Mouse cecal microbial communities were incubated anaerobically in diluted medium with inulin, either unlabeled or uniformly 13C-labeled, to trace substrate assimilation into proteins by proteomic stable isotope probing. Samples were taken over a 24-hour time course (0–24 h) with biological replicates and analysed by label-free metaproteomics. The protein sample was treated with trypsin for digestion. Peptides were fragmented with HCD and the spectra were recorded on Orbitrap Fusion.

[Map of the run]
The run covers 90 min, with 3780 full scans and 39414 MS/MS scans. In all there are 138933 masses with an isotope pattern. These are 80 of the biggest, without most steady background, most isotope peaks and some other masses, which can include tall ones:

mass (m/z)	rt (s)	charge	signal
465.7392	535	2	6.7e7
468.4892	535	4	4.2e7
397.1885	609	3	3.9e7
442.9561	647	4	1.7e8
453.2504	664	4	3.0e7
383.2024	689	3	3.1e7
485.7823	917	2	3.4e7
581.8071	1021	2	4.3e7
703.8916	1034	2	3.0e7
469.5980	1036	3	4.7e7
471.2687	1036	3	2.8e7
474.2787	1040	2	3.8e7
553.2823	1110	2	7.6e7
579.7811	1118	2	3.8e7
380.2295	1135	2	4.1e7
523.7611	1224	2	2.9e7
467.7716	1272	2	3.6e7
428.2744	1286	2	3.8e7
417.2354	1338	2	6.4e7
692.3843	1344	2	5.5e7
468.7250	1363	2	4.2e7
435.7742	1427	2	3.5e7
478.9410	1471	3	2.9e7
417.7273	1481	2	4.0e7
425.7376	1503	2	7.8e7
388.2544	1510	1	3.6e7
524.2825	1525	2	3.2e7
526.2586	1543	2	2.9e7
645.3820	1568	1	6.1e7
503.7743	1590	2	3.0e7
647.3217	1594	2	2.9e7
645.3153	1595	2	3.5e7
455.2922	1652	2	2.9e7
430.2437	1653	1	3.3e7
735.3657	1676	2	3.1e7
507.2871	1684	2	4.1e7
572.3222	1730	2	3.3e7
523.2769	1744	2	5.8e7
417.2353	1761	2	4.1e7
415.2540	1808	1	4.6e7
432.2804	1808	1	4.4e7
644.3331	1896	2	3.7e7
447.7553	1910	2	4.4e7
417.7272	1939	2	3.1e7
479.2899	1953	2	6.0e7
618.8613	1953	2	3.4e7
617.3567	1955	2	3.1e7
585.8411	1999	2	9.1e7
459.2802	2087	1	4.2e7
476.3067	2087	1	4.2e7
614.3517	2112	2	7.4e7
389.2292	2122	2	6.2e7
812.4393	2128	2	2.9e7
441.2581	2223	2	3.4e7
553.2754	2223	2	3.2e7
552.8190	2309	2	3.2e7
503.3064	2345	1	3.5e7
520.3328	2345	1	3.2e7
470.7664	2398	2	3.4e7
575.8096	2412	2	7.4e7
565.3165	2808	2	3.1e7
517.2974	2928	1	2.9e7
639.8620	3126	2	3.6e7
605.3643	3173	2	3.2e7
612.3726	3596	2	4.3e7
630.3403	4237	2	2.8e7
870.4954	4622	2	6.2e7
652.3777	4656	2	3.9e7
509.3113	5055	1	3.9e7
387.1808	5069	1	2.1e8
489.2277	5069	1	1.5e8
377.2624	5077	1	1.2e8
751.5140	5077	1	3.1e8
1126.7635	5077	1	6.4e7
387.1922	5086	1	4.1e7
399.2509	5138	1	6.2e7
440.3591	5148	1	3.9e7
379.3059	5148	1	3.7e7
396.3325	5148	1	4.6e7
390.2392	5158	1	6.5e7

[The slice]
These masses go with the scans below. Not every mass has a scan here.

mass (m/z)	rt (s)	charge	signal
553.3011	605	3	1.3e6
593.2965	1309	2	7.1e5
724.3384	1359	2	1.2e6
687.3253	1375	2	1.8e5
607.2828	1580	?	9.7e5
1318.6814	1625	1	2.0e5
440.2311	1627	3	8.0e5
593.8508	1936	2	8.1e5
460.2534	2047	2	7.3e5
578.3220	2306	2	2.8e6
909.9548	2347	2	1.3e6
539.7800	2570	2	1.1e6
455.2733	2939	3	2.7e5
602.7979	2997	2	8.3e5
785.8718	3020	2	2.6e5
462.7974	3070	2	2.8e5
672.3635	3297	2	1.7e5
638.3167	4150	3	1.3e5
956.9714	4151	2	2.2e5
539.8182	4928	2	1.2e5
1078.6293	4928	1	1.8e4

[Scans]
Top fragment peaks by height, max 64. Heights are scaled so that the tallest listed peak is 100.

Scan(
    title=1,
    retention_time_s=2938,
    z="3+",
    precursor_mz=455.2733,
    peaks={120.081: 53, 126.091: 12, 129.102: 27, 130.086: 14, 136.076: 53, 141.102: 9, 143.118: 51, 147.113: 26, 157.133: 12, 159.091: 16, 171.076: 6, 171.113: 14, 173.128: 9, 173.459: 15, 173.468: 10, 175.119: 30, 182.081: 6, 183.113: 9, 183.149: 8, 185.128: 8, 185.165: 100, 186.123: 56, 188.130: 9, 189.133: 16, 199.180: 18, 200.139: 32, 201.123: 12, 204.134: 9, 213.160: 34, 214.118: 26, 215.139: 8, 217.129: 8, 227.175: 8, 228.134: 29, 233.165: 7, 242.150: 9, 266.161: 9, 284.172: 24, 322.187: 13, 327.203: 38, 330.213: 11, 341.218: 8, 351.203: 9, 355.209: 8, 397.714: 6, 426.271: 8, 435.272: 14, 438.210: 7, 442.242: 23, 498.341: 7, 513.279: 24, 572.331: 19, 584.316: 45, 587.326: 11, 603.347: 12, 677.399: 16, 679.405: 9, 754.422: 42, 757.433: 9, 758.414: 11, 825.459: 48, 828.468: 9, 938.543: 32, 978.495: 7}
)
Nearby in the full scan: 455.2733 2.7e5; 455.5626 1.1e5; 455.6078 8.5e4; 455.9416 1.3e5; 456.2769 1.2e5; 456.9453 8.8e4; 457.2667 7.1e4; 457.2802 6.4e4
What each peak is: [(129.102, "y1-H2O+"), (130.086, "y1-NH3+"), (147.113, "y1+"), (185.165, "a2+"), (213.160, "b2+"), (242.150, "int(LAG)"), (266.161, "y2-H2O+"), (284.172, "y2+"), (327.203, "b3+"), (341.218, "int(VLAG)"), (355.209, "y3+"), (426.271, "b4+"), (442.242, "y4+"), (513.279, "y5+"), (584.316, "y6+"), (754.422, "y8+"), (825.459, "y9+"), (938.543, "y10+")]
Sequence: VINVLAGIAASAHK
Chance of being right: 0.50
Other candidates: VLNVLAGIAASAHK, 0.50
The I/L forms fit the peaks equally well.

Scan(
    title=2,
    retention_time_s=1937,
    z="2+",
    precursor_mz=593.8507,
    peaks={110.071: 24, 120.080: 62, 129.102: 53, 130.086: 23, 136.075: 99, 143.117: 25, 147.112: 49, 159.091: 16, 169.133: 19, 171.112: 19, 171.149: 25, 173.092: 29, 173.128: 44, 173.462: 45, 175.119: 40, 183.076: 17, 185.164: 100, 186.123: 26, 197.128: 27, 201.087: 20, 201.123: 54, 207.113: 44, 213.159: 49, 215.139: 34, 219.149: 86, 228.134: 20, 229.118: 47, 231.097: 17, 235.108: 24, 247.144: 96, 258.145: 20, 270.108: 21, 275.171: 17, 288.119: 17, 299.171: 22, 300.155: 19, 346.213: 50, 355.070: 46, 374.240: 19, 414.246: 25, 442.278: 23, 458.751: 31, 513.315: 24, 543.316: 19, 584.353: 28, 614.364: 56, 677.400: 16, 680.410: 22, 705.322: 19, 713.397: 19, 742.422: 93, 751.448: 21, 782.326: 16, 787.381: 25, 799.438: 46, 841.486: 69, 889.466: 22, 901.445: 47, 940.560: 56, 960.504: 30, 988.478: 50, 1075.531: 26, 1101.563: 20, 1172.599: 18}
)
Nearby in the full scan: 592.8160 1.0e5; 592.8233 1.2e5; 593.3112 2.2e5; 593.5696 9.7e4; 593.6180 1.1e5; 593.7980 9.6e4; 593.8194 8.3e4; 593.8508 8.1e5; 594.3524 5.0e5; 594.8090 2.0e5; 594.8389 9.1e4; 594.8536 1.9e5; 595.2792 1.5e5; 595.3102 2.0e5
What each peak is: [(120.080, "immonium F"), (175.119, "y1+"), (219.149, "a2+"), (247.144, "b2+"), (299.171, "y6-NH3++"), (346.213, "b3+"), (442.278, "y4+"), (513.315, "y5+"), (614.364, "y6+"), (742.422, "y7+"), (841.486, "y8+"), (940.560, "y9+")]
Sequence: FVVVQTAPAVR
Chance of being right: 0.99

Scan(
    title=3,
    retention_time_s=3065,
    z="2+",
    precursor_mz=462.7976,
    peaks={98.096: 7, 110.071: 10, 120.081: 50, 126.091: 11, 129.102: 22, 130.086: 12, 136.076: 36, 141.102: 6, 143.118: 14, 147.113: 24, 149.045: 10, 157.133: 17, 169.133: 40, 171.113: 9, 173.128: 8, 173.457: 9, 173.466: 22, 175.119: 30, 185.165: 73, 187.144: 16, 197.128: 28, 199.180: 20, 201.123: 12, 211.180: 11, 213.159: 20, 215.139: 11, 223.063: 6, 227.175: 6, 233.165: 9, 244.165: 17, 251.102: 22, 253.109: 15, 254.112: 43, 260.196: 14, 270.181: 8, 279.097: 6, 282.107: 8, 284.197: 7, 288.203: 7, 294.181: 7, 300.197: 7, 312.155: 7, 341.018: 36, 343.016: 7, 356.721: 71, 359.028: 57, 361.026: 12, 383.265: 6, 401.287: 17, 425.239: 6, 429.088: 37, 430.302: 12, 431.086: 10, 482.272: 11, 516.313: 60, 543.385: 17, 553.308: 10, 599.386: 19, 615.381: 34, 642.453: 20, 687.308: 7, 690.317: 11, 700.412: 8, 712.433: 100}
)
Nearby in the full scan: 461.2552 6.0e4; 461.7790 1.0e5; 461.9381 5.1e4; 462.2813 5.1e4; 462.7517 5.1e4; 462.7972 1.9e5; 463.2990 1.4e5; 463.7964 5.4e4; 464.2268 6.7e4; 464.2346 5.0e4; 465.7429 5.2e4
What each peak is: [(175.119, "y1+"), (185.165, "a2+"), (213.159, "b2+"), (288.203, "y2+"), (312.155, "int(PVD)"), (356.721, "y6++"), (401.287, "y3+"), (425.239, "int(LPVD)"), (516.313, "y4+"), (615.381, "y5+"), (712.433, "y6+")]
Sequence: VLPVDILR
Chance of being right: 0.95

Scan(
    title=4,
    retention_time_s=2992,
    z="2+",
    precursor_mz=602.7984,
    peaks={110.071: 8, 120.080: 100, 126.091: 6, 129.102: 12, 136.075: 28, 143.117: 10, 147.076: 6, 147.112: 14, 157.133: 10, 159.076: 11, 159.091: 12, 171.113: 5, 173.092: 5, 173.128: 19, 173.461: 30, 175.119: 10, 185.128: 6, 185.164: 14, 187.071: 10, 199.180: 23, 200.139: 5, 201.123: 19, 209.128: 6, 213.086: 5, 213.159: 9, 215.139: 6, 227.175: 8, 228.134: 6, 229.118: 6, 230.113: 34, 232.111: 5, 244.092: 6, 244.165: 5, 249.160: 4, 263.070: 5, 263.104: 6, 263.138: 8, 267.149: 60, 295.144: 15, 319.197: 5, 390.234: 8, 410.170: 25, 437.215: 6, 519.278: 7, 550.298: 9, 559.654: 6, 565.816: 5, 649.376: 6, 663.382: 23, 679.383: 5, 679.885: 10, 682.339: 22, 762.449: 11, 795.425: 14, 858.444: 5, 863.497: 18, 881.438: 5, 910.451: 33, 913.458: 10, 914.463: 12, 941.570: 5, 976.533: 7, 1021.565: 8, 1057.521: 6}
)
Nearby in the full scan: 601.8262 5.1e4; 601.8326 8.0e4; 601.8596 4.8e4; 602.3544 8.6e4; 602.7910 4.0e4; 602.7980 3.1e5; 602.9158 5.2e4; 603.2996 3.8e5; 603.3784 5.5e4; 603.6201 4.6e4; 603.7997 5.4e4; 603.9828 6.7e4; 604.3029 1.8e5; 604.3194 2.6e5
What each peak is: [(120.080, "immonium F"), (129.102, "y1-H2O+"), (136.075, "immonium Y"), (147.112, "y1+"), (173.092, "int(AT)"), (200.139, "y2-H2O+"), (201.123, "y2-NH3+"), (229.118, "int(DI)"), (263.104, "int(FD)"), (267.149, "a2+"), (295.144, "b2+"), (319.197, "y3+"), (390.234, "y4+"), (410.170, "b3+"), (519.278, "y5+"), (682.339, "y6+"), (795.425, "y7+"), (910.451, "y8+"), (1057.521, "y9+")]
Sequence: FFDIYEATAK
Chance of being right: 0.99

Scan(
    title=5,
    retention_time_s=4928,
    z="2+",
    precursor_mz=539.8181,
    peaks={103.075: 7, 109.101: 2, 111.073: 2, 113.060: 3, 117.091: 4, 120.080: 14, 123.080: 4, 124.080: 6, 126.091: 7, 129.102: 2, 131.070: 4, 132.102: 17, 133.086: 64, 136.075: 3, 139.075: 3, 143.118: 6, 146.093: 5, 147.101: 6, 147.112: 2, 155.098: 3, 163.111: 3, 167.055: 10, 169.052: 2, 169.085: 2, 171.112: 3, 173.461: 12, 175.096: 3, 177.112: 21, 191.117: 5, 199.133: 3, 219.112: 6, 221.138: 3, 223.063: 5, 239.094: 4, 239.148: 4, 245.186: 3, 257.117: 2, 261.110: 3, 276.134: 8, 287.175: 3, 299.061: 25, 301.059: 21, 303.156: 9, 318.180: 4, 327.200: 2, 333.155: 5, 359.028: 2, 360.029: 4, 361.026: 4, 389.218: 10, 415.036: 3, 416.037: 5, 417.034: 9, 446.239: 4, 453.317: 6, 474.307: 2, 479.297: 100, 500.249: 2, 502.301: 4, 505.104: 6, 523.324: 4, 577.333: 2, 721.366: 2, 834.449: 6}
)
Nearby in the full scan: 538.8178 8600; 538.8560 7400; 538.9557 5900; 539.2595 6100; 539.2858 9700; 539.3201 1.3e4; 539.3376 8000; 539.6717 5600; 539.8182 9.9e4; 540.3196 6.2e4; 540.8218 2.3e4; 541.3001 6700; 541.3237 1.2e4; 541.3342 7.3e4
What each peak is: [(120.080, "immonium F"), (132.102, "y1+"), (191.117, "a2+"), (219.112, "b2+"), (245.186, "y2+"), (389.218, "b4+"), (474.307, "a5+"), (502.301, "b5+"), (577.333, "y5+"), (834.449, "b8+")]
Sequence: FAIGLFQGLI
Chance of being right: 0.90

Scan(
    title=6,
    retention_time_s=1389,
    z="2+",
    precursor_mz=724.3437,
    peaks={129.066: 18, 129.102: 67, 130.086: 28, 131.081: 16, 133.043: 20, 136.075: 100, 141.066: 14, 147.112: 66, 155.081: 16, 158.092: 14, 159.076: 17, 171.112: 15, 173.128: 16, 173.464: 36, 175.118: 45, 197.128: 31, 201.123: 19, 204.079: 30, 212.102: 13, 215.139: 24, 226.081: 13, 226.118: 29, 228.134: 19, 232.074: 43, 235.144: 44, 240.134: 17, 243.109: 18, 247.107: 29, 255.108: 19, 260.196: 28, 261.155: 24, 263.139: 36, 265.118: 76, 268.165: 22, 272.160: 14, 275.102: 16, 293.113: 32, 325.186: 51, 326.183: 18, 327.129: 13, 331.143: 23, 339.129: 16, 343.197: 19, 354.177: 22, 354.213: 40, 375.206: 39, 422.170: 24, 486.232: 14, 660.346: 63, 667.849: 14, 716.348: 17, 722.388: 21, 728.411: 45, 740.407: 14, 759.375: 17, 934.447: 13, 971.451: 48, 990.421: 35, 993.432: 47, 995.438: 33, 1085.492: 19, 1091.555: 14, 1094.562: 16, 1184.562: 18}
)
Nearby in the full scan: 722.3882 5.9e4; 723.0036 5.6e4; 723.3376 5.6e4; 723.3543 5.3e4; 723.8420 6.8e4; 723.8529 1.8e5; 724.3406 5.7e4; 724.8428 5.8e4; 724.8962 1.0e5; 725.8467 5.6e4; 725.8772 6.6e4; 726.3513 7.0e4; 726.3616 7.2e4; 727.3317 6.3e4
What each peak is: [(129.102, "y1-H2O+"), (130.086, "y1-NH3+"), (136.075, "immonium Y"), (147.112, "y1+"), (261.155, "y2+"), (265.118, "a2+"), (275.102, "b2-H2O+"), (293.113, "b2+"), (343.197, "y3-NH3+"), (422.170, "b3-H2O+"), (934.447, "y8+")]
Sequence: EYFAETNETVNK at M+3
Chance of being right: 0.60
Other candidates: anything else, 0.40

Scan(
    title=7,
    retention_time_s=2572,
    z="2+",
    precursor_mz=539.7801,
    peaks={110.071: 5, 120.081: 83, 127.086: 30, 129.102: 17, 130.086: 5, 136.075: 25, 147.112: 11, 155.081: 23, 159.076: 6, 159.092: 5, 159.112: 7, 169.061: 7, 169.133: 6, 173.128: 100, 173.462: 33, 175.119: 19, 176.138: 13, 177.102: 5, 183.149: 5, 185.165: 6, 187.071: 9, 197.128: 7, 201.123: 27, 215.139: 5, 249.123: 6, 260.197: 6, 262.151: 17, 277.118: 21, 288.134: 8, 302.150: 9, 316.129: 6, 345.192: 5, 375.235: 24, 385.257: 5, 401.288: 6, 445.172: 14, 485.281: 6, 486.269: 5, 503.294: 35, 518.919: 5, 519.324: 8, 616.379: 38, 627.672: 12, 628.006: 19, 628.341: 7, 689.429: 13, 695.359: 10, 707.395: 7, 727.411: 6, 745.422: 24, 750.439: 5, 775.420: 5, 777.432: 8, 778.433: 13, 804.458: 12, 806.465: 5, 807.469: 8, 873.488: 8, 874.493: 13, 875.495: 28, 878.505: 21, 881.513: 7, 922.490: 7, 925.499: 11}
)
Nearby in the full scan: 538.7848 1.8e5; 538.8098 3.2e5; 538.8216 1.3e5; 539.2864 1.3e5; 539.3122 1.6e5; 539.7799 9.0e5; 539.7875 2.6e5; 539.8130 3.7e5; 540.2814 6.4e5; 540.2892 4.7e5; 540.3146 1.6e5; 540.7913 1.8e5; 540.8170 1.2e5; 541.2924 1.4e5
What each peak is: [(120.081, "immonium F"), (159.076, "a2+"), (169.061, "b2-H2O+"), (175.119, "y1+"), (187.071, "b2+"), (262.151, "y2+"), (316.129, "b3-H2O+"), (375.235, "y3+"), (445.172, "b4-H2O+"), (485.281, "y4-H2O+"), (486.269, "y4-NH3+"), (503.294, "y4+"), (616.379, "y5+"), (727.411, "y6-H2O+"), (745.422, "y6+")]
Sequence: EGFELQLSR
Chance of being right: 0.99

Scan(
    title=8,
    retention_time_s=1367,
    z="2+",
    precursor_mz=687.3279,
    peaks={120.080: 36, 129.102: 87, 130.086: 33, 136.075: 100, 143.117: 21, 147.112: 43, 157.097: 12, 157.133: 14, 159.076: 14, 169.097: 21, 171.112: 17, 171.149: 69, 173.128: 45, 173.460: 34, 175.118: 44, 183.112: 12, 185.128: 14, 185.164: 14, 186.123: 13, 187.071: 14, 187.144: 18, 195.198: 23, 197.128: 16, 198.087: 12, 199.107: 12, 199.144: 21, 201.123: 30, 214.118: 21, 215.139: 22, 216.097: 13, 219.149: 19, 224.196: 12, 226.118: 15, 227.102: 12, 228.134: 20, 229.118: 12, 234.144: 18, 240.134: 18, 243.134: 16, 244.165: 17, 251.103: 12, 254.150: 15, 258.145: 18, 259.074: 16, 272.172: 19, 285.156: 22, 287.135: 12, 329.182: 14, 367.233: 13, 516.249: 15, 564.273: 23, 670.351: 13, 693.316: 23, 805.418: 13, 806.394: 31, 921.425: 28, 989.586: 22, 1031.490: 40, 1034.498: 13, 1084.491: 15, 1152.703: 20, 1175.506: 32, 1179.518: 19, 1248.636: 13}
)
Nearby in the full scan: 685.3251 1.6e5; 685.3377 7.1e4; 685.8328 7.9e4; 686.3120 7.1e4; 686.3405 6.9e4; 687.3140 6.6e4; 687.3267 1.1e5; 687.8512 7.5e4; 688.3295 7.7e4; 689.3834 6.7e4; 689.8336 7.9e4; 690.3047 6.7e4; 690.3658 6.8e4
What each peak is: nothing assigned
Sequence: no confident match

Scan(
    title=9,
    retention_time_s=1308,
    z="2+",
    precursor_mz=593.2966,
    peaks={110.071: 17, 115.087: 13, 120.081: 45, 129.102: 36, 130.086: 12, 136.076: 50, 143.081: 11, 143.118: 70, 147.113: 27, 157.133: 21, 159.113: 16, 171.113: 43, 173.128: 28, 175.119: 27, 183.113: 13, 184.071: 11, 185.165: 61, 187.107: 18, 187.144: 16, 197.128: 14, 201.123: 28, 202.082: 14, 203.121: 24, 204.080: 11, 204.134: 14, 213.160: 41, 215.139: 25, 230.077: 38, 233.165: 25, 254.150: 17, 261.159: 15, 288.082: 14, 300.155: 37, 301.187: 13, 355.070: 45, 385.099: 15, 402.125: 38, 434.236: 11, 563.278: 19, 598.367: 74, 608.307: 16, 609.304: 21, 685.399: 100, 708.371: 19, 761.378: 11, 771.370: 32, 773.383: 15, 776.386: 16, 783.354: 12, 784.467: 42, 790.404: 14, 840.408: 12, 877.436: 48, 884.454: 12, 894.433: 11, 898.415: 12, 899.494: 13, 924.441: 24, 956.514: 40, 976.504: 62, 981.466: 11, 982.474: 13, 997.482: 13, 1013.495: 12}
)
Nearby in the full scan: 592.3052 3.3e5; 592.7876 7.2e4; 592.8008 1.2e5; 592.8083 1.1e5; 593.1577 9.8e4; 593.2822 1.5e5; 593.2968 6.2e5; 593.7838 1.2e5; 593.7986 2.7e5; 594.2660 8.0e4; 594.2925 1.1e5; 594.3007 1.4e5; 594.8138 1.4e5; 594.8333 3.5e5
What each peak is: [(175.119, "y1+"), (202.082, "a2+"), (230.077, "b2+"), (288.082, "int(DGD)"), (385.099, "b4-NH3+"), (402.125, "b4+"), (598.367, "y6+"), (685.399, "y7+"), (784.467, "y8+"), (899.494, "y9+"), (956.514, "y10+")]
Sequence: NDGDVSPAAALR
Chance of being right: 0.99

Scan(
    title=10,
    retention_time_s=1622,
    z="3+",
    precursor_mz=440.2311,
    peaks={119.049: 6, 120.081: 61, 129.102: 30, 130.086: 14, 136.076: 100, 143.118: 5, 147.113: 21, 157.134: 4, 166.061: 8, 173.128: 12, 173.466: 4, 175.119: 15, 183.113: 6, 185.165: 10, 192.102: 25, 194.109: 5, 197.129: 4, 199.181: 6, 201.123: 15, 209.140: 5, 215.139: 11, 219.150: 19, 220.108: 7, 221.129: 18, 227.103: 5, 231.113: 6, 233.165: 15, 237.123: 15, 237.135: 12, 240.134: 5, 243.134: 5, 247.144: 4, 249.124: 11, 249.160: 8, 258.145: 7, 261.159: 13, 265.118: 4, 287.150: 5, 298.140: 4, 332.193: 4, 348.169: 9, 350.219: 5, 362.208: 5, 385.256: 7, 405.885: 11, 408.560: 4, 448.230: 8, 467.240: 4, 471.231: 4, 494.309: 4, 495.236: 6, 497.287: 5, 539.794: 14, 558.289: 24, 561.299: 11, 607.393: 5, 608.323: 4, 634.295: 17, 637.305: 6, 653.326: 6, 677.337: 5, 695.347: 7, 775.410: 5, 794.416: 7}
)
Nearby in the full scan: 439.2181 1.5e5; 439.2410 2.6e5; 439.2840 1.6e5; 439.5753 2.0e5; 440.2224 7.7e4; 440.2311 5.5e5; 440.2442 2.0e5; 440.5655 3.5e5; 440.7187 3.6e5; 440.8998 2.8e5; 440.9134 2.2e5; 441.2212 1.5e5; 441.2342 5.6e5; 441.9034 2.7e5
What each peak is: [(120.081, "immonium F"), (129.102, "y1-H2O+"), (130.086, "y1-NH3+"), (136.076, "immonium Y"), (147.113, "y1+"), (237.123, "a2+"), (261.159, "y2+"), (265.118, "b2+"), (298.140, "int(PEA)"), (332.193, "y3+"), (350.219, "int(LVH)"), (362.208, "int(TFL)"), (497.287, "int(FLVH)"), (558.289, "y5+"), (677.337, "y6-H2O+"), (695.347, "y6+"), (794.416, "y7+")]
Sequence: YTFLVHPEANK
Chance of being right: 0.99

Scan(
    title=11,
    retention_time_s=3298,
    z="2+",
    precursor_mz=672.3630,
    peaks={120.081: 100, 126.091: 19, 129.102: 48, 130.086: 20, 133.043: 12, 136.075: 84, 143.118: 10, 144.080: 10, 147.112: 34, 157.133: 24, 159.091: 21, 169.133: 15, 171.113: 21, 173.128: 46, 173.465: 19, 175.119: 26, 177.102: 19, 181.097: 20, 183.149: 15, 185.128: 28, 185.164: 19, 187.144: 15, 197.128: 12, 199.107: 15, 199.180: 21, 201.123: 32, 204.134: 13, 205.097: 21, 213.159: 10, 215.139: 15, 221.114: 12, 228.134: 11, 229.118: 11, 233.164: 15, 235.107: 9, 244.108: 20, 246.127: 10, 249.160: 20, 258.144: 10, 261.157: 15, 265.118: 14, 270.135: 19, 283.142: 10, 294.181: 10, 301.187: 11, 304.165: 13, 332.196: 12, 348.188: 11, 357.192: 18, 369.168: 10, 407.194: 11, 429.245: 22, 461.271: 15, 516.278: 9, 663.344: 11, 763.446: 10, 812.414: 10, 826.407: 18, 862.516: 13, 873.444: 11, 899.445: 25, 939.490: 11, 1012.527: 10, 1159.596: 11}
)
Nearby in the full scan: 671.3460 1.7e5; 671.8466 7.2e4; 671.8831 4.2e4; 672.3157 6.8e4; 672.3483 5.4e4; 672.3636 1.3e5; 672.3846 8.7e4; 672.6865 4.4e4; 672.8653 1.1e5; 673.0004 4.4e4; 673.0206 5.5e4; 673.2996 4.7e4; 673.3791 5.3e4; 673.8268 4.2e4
What each peak is: [(120.081, "immonium F"), (129.102, "y1-H2O+"), (130.086, "y1-NH3+"), (136.075, "immonium Y"), (147.112, "y1+"), (157.133, "a2+"), (185.128, "b2+"), (204.134, "y2+"), (258.144, "int(LGS)"), (332.196, "b3+"), (348.188, "y4+"), (461.271, "y5+"), (812.414, "y8+"), (899.445, "y9+"), (1012.527, "y10+"), (1159.596, "y11+")]
Sequence: IAFLSYSTLGSGK
Chance of being right: 0.99

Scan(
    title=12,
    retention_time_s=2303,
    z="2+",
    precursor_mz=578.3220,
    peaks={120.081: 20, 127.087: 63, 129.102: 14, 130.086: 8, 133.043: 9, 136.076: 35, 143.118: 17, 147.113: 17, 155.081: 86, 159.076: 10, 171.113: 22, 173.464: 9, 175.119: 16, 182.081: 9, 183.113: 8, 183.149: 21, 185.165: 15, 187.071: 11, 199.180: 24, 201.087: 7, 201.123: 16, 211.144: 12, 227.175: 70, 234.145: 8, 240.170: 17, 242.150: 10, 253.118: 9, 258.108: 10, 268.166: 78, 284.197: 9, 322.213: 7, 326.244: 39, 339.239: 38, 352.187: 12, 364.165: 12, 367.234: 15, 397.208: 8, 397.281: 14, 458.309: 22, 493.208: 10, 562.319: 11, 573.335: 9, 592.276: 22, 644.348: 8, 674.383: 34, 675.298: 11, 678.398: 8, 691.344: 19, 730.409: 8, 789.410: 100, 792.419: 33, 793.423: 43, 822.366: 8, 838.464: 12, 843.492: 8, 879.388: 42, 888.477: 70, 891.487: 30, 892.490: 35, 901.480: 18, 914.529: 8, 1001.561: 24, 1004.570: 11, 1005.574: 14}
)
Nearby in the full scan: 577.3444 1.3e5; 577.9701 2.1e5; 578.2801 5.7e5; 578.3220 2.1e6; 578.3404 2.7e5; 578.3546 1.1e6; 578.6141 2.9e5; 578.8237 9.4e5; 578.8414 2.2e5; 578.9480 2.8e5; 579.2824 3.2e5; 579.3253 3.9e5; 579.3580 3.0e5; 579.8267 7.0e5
What each peak is: [(127.087, "a2+"), (155.081, "b2+"), (175.119, "y1+"), (240.170, "a3+"), (268.166, "b3+"), (284.197, "int(AVI)"), (339.239, "a4+"), (367.234, "b4+"), (458.309, "y4+"), (573.335, "y5+"), (674.383, "y6+"), (789.410, "y7+"), (888.477, "y8+"), (1001.561, "y9+")]
Sequence: GPLVDTDAVIR
Chance of being right: 0.99

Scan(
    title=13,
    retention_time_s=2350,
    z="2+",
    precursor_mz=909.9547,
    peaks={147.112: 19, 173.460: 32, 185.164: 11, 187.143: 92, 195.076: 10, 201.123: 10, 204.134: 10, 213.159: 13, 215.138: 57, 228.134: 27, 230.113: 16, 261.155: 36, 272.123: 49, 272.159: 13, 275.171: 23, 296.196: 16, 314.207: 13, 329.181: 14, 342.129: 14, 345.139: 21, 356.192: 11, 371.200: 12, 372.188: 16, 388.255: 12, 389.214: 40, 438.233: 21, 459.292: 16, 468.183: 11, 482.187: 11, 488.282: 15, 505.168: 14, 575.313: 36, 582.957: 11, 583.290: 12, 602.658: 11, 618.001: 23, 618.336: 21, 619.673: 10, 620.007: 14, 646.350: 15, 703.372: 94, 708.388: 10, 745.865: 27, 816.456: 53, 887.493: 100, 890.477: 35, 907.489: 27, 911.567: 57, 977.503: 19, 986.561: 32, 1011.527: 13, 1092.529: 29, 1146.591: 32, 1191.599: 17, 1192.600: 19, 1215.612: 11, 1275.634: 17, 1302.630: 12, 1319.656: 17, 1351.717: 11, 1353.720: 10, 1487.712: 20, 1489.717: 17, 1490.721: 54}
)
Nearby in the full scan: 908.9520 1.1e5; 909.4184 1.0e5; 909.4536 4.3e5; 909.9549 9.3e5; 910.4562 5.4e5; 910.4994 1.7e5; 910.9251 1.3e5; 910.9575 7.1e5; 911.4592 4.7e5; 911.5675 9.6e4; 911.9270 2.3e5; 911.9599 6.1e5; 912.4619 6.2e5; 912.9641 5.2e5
What each peak is: [(147.112, "y1+"), (187.143, "a2+"), (204.134, "y2+"), (215.138, "b2+"), (228.134, "int(LN)"), (261.155, "y3+"), (329.181, "b3+"), (342.129, "int(PDE)"), (371.200, "y4-H2O+"), (372.188, "y4-NH3+"), (389.214, "y4+"), (488.282, "y5+"), (575.313, "y6+"), (646.350, "y7+"), (703.372, "y8+"), (816.456, "y9+"), (887.493, "y10+"), (986.561, "y11+"), (1146.591, "y12+"), (1275.634, "y13+"), (1487.712, "y15+")]
Sequence: TLNPDEC(cam)VAIGASVQGGK at M+3
Chance of being right: 0.99

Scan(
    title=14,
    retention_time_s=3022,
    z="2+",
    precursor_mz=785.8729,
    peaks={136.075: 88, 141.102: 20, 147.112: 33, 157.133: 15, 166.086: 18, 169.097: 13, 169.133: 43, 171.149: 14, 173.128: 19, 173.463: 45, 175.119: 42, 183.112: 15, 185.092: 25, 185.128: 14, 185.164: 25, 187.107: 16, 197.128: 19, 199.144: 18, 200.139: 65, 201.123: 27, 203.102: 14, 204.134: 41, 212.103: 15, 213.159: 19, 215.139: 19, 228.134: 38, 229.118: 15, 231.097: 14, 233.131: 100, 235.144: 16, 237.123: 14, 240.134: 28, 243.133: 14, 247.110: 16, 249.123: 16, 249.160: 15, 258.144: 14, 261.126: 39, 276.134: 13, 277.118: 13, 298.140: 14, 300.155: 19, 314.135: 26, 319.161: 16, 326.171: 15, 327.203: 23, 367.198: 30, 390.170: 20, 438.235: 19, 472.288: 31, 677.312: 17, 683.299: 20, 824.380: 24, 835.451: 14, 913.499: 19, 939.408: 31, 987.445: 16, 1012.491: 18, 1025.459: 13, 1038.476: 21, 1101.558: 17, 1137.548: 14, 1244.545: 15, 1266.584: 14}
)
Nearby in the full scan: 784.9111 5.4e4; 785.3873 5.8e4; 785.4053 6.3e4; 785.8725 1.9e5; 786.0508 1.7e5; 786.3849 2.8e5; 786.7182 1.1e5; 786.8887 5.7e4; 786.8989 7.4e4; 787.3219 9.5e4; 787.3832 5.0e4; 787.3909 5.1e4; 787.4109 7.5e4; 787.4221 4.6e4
What each peak is: [(136.075, "immonium Y"), (147.112, "y1+"), (187.107, "y2-NH3+"), (200.139, "a2+"), (204.134, "y2+"), (228.134, "b2+"), (319.161, "y3+"), (327.203, "b3+"), (438.235, "b4-H2O+"), (677.312, "y6+"), (824.380, "y7+"), (987.445, "y8+"), (1244.545, "y10+")]
Sequence: NLVEQYFTQEN(deam)GK
Chance of being right: 0.99

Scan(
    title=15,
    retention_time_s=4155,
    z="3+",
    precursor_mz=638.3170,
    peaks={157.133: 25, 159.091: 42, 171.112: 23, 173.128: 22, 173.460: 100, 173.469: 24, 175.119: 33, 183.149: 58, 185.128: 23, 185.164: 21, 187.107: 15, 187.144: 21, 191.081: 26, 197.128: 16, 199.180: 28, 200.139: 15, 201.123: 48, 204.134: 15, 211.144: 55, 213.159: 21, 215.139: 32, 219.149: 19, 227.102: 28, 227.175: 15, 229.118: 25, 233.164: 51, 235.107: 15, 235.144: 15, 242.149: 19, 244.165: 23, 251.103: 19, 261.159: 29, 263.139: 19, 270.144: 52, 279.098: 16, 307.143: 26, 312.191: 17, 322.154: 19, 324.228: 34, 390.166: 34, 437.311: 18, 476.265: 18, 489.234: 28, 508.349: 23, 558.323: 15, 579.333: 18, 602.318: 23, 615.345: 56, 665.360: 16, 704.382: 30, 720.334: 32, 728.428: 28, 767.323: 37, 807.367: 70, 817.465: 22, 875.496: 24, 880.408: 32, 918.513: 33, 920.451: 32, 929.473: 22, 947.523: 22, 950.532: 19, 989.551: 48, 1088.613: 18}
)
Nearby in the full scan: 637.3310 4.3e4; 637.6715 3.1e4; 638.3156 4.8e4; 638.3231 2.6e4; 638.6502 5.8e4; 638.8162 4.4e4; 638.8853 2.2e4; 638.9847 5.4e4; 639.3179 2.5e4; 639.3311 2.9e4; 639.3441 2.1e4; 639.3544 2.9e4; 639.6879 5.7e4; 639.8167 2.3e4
What each peak is: [(251.103, "a2+"), (279.098, "b2+"), (307.143, "y2+"), (720.334, "y6+"), (767.323, "b6+"), (807.367, "y7+"), (880.408, "b7+"), (920.451, "y8+")]
Sequence: YDPEYVIILSGDQIC(cam)K
Chance of being right: 0.90

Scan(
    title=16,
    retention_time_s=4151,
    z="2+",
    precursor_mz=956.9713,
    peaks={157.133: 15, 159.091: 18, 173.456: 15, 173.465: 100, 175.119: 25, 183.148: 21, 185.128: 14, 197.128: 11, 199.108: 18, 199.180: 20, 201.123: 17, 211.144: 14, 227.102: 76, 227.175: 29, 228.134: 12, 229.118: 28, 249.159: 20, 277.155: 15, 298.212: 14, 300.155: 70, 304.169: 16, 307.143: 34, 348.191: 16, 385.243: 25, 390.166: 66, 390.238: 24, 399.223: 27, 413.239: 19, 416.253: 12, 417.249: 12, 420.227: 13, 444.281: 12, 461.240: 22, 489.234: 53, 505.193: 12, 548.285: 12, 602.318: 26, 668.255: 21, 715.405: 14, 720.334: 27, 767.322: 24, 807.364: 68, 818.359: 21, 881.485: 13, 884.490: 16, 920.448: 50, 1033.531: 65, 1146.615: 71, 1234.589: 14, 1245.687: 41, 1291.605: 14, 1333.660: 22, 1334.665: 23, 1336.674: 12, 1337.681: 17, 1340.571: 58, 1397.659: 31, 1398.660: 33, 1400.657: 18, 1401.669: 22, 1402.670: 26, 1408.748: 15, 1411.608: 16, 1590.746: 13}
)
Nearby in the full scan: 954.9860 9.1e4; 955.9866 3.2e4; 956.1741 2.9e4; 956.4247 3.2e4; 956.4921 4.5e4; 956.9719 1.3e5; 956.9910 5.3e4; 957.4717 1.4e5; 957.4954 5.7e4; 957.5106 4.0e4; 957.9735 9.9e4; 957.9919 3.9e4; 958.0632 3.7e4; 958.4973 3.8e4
The same neutral mass as scan 15, at another charge and at about the same time. The peaks in common include scan 15's b6+, y2+, y6+, y7+ and y8+.
What each peak is: [(307.143, "y2+"), (390.166, "int(PEY)"), (420.227, "y3+"), (489.234, "int(PEYV)"), (505.193, "b4+"), (548.285, "y4+"), (602.318, "int(PEYVI)"), (668.255, "b5+"), (715.405, "int(PEYVII)"), (720.334, "y6+"), (767.322, "b6+"), (807.364, "y7+"), (920.448, "y8+"), (1033.531, "y9+"), (1146.615, "y10+"), (1245.687, "y11+"), (1408.748, "y12+")]
Sequence: YDPEYVIILSGDQIC(cam)K
Chance of being right: 0.99

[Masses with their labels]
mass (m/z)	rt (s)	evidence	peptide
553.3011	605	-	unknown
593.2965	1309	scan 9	NDGDVSPAAALR
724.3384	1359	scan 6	EYFAETNETVNK at M+3 (uncertain)
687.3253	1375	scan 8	unknown
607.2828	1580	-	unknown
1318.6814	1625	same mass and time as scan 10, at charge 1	YTFLVHPEANK
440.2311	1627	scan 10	YTFLVHPEANK
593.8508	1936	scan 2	FVVVQTAPAVR
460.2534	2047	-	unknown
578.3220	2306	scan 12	GPLVDTDAVIR
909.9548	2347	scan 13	TLNPDEC(cam)VAIGASVQGGK at M+3
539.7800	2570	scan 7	EGFELQLSR
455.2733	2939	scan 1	VINVLAGIAASAHK (I or L uncertain)
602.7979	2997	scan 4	FFDIYEATAK
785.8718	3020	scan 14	NLVEQYFTQEN(deam)GK
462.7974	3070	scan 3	VLPVDILR
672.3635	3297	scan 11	IAFLSYSTLGSGK
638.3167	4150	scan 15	YDPEYVIILSGDQIC(cam)K
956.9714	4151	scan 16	YDPEYVIILSGDQIC(cam)K
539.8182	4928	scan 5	FAIGLFQGLI
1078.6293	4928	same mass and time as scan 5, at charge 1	FAIGLFQGLI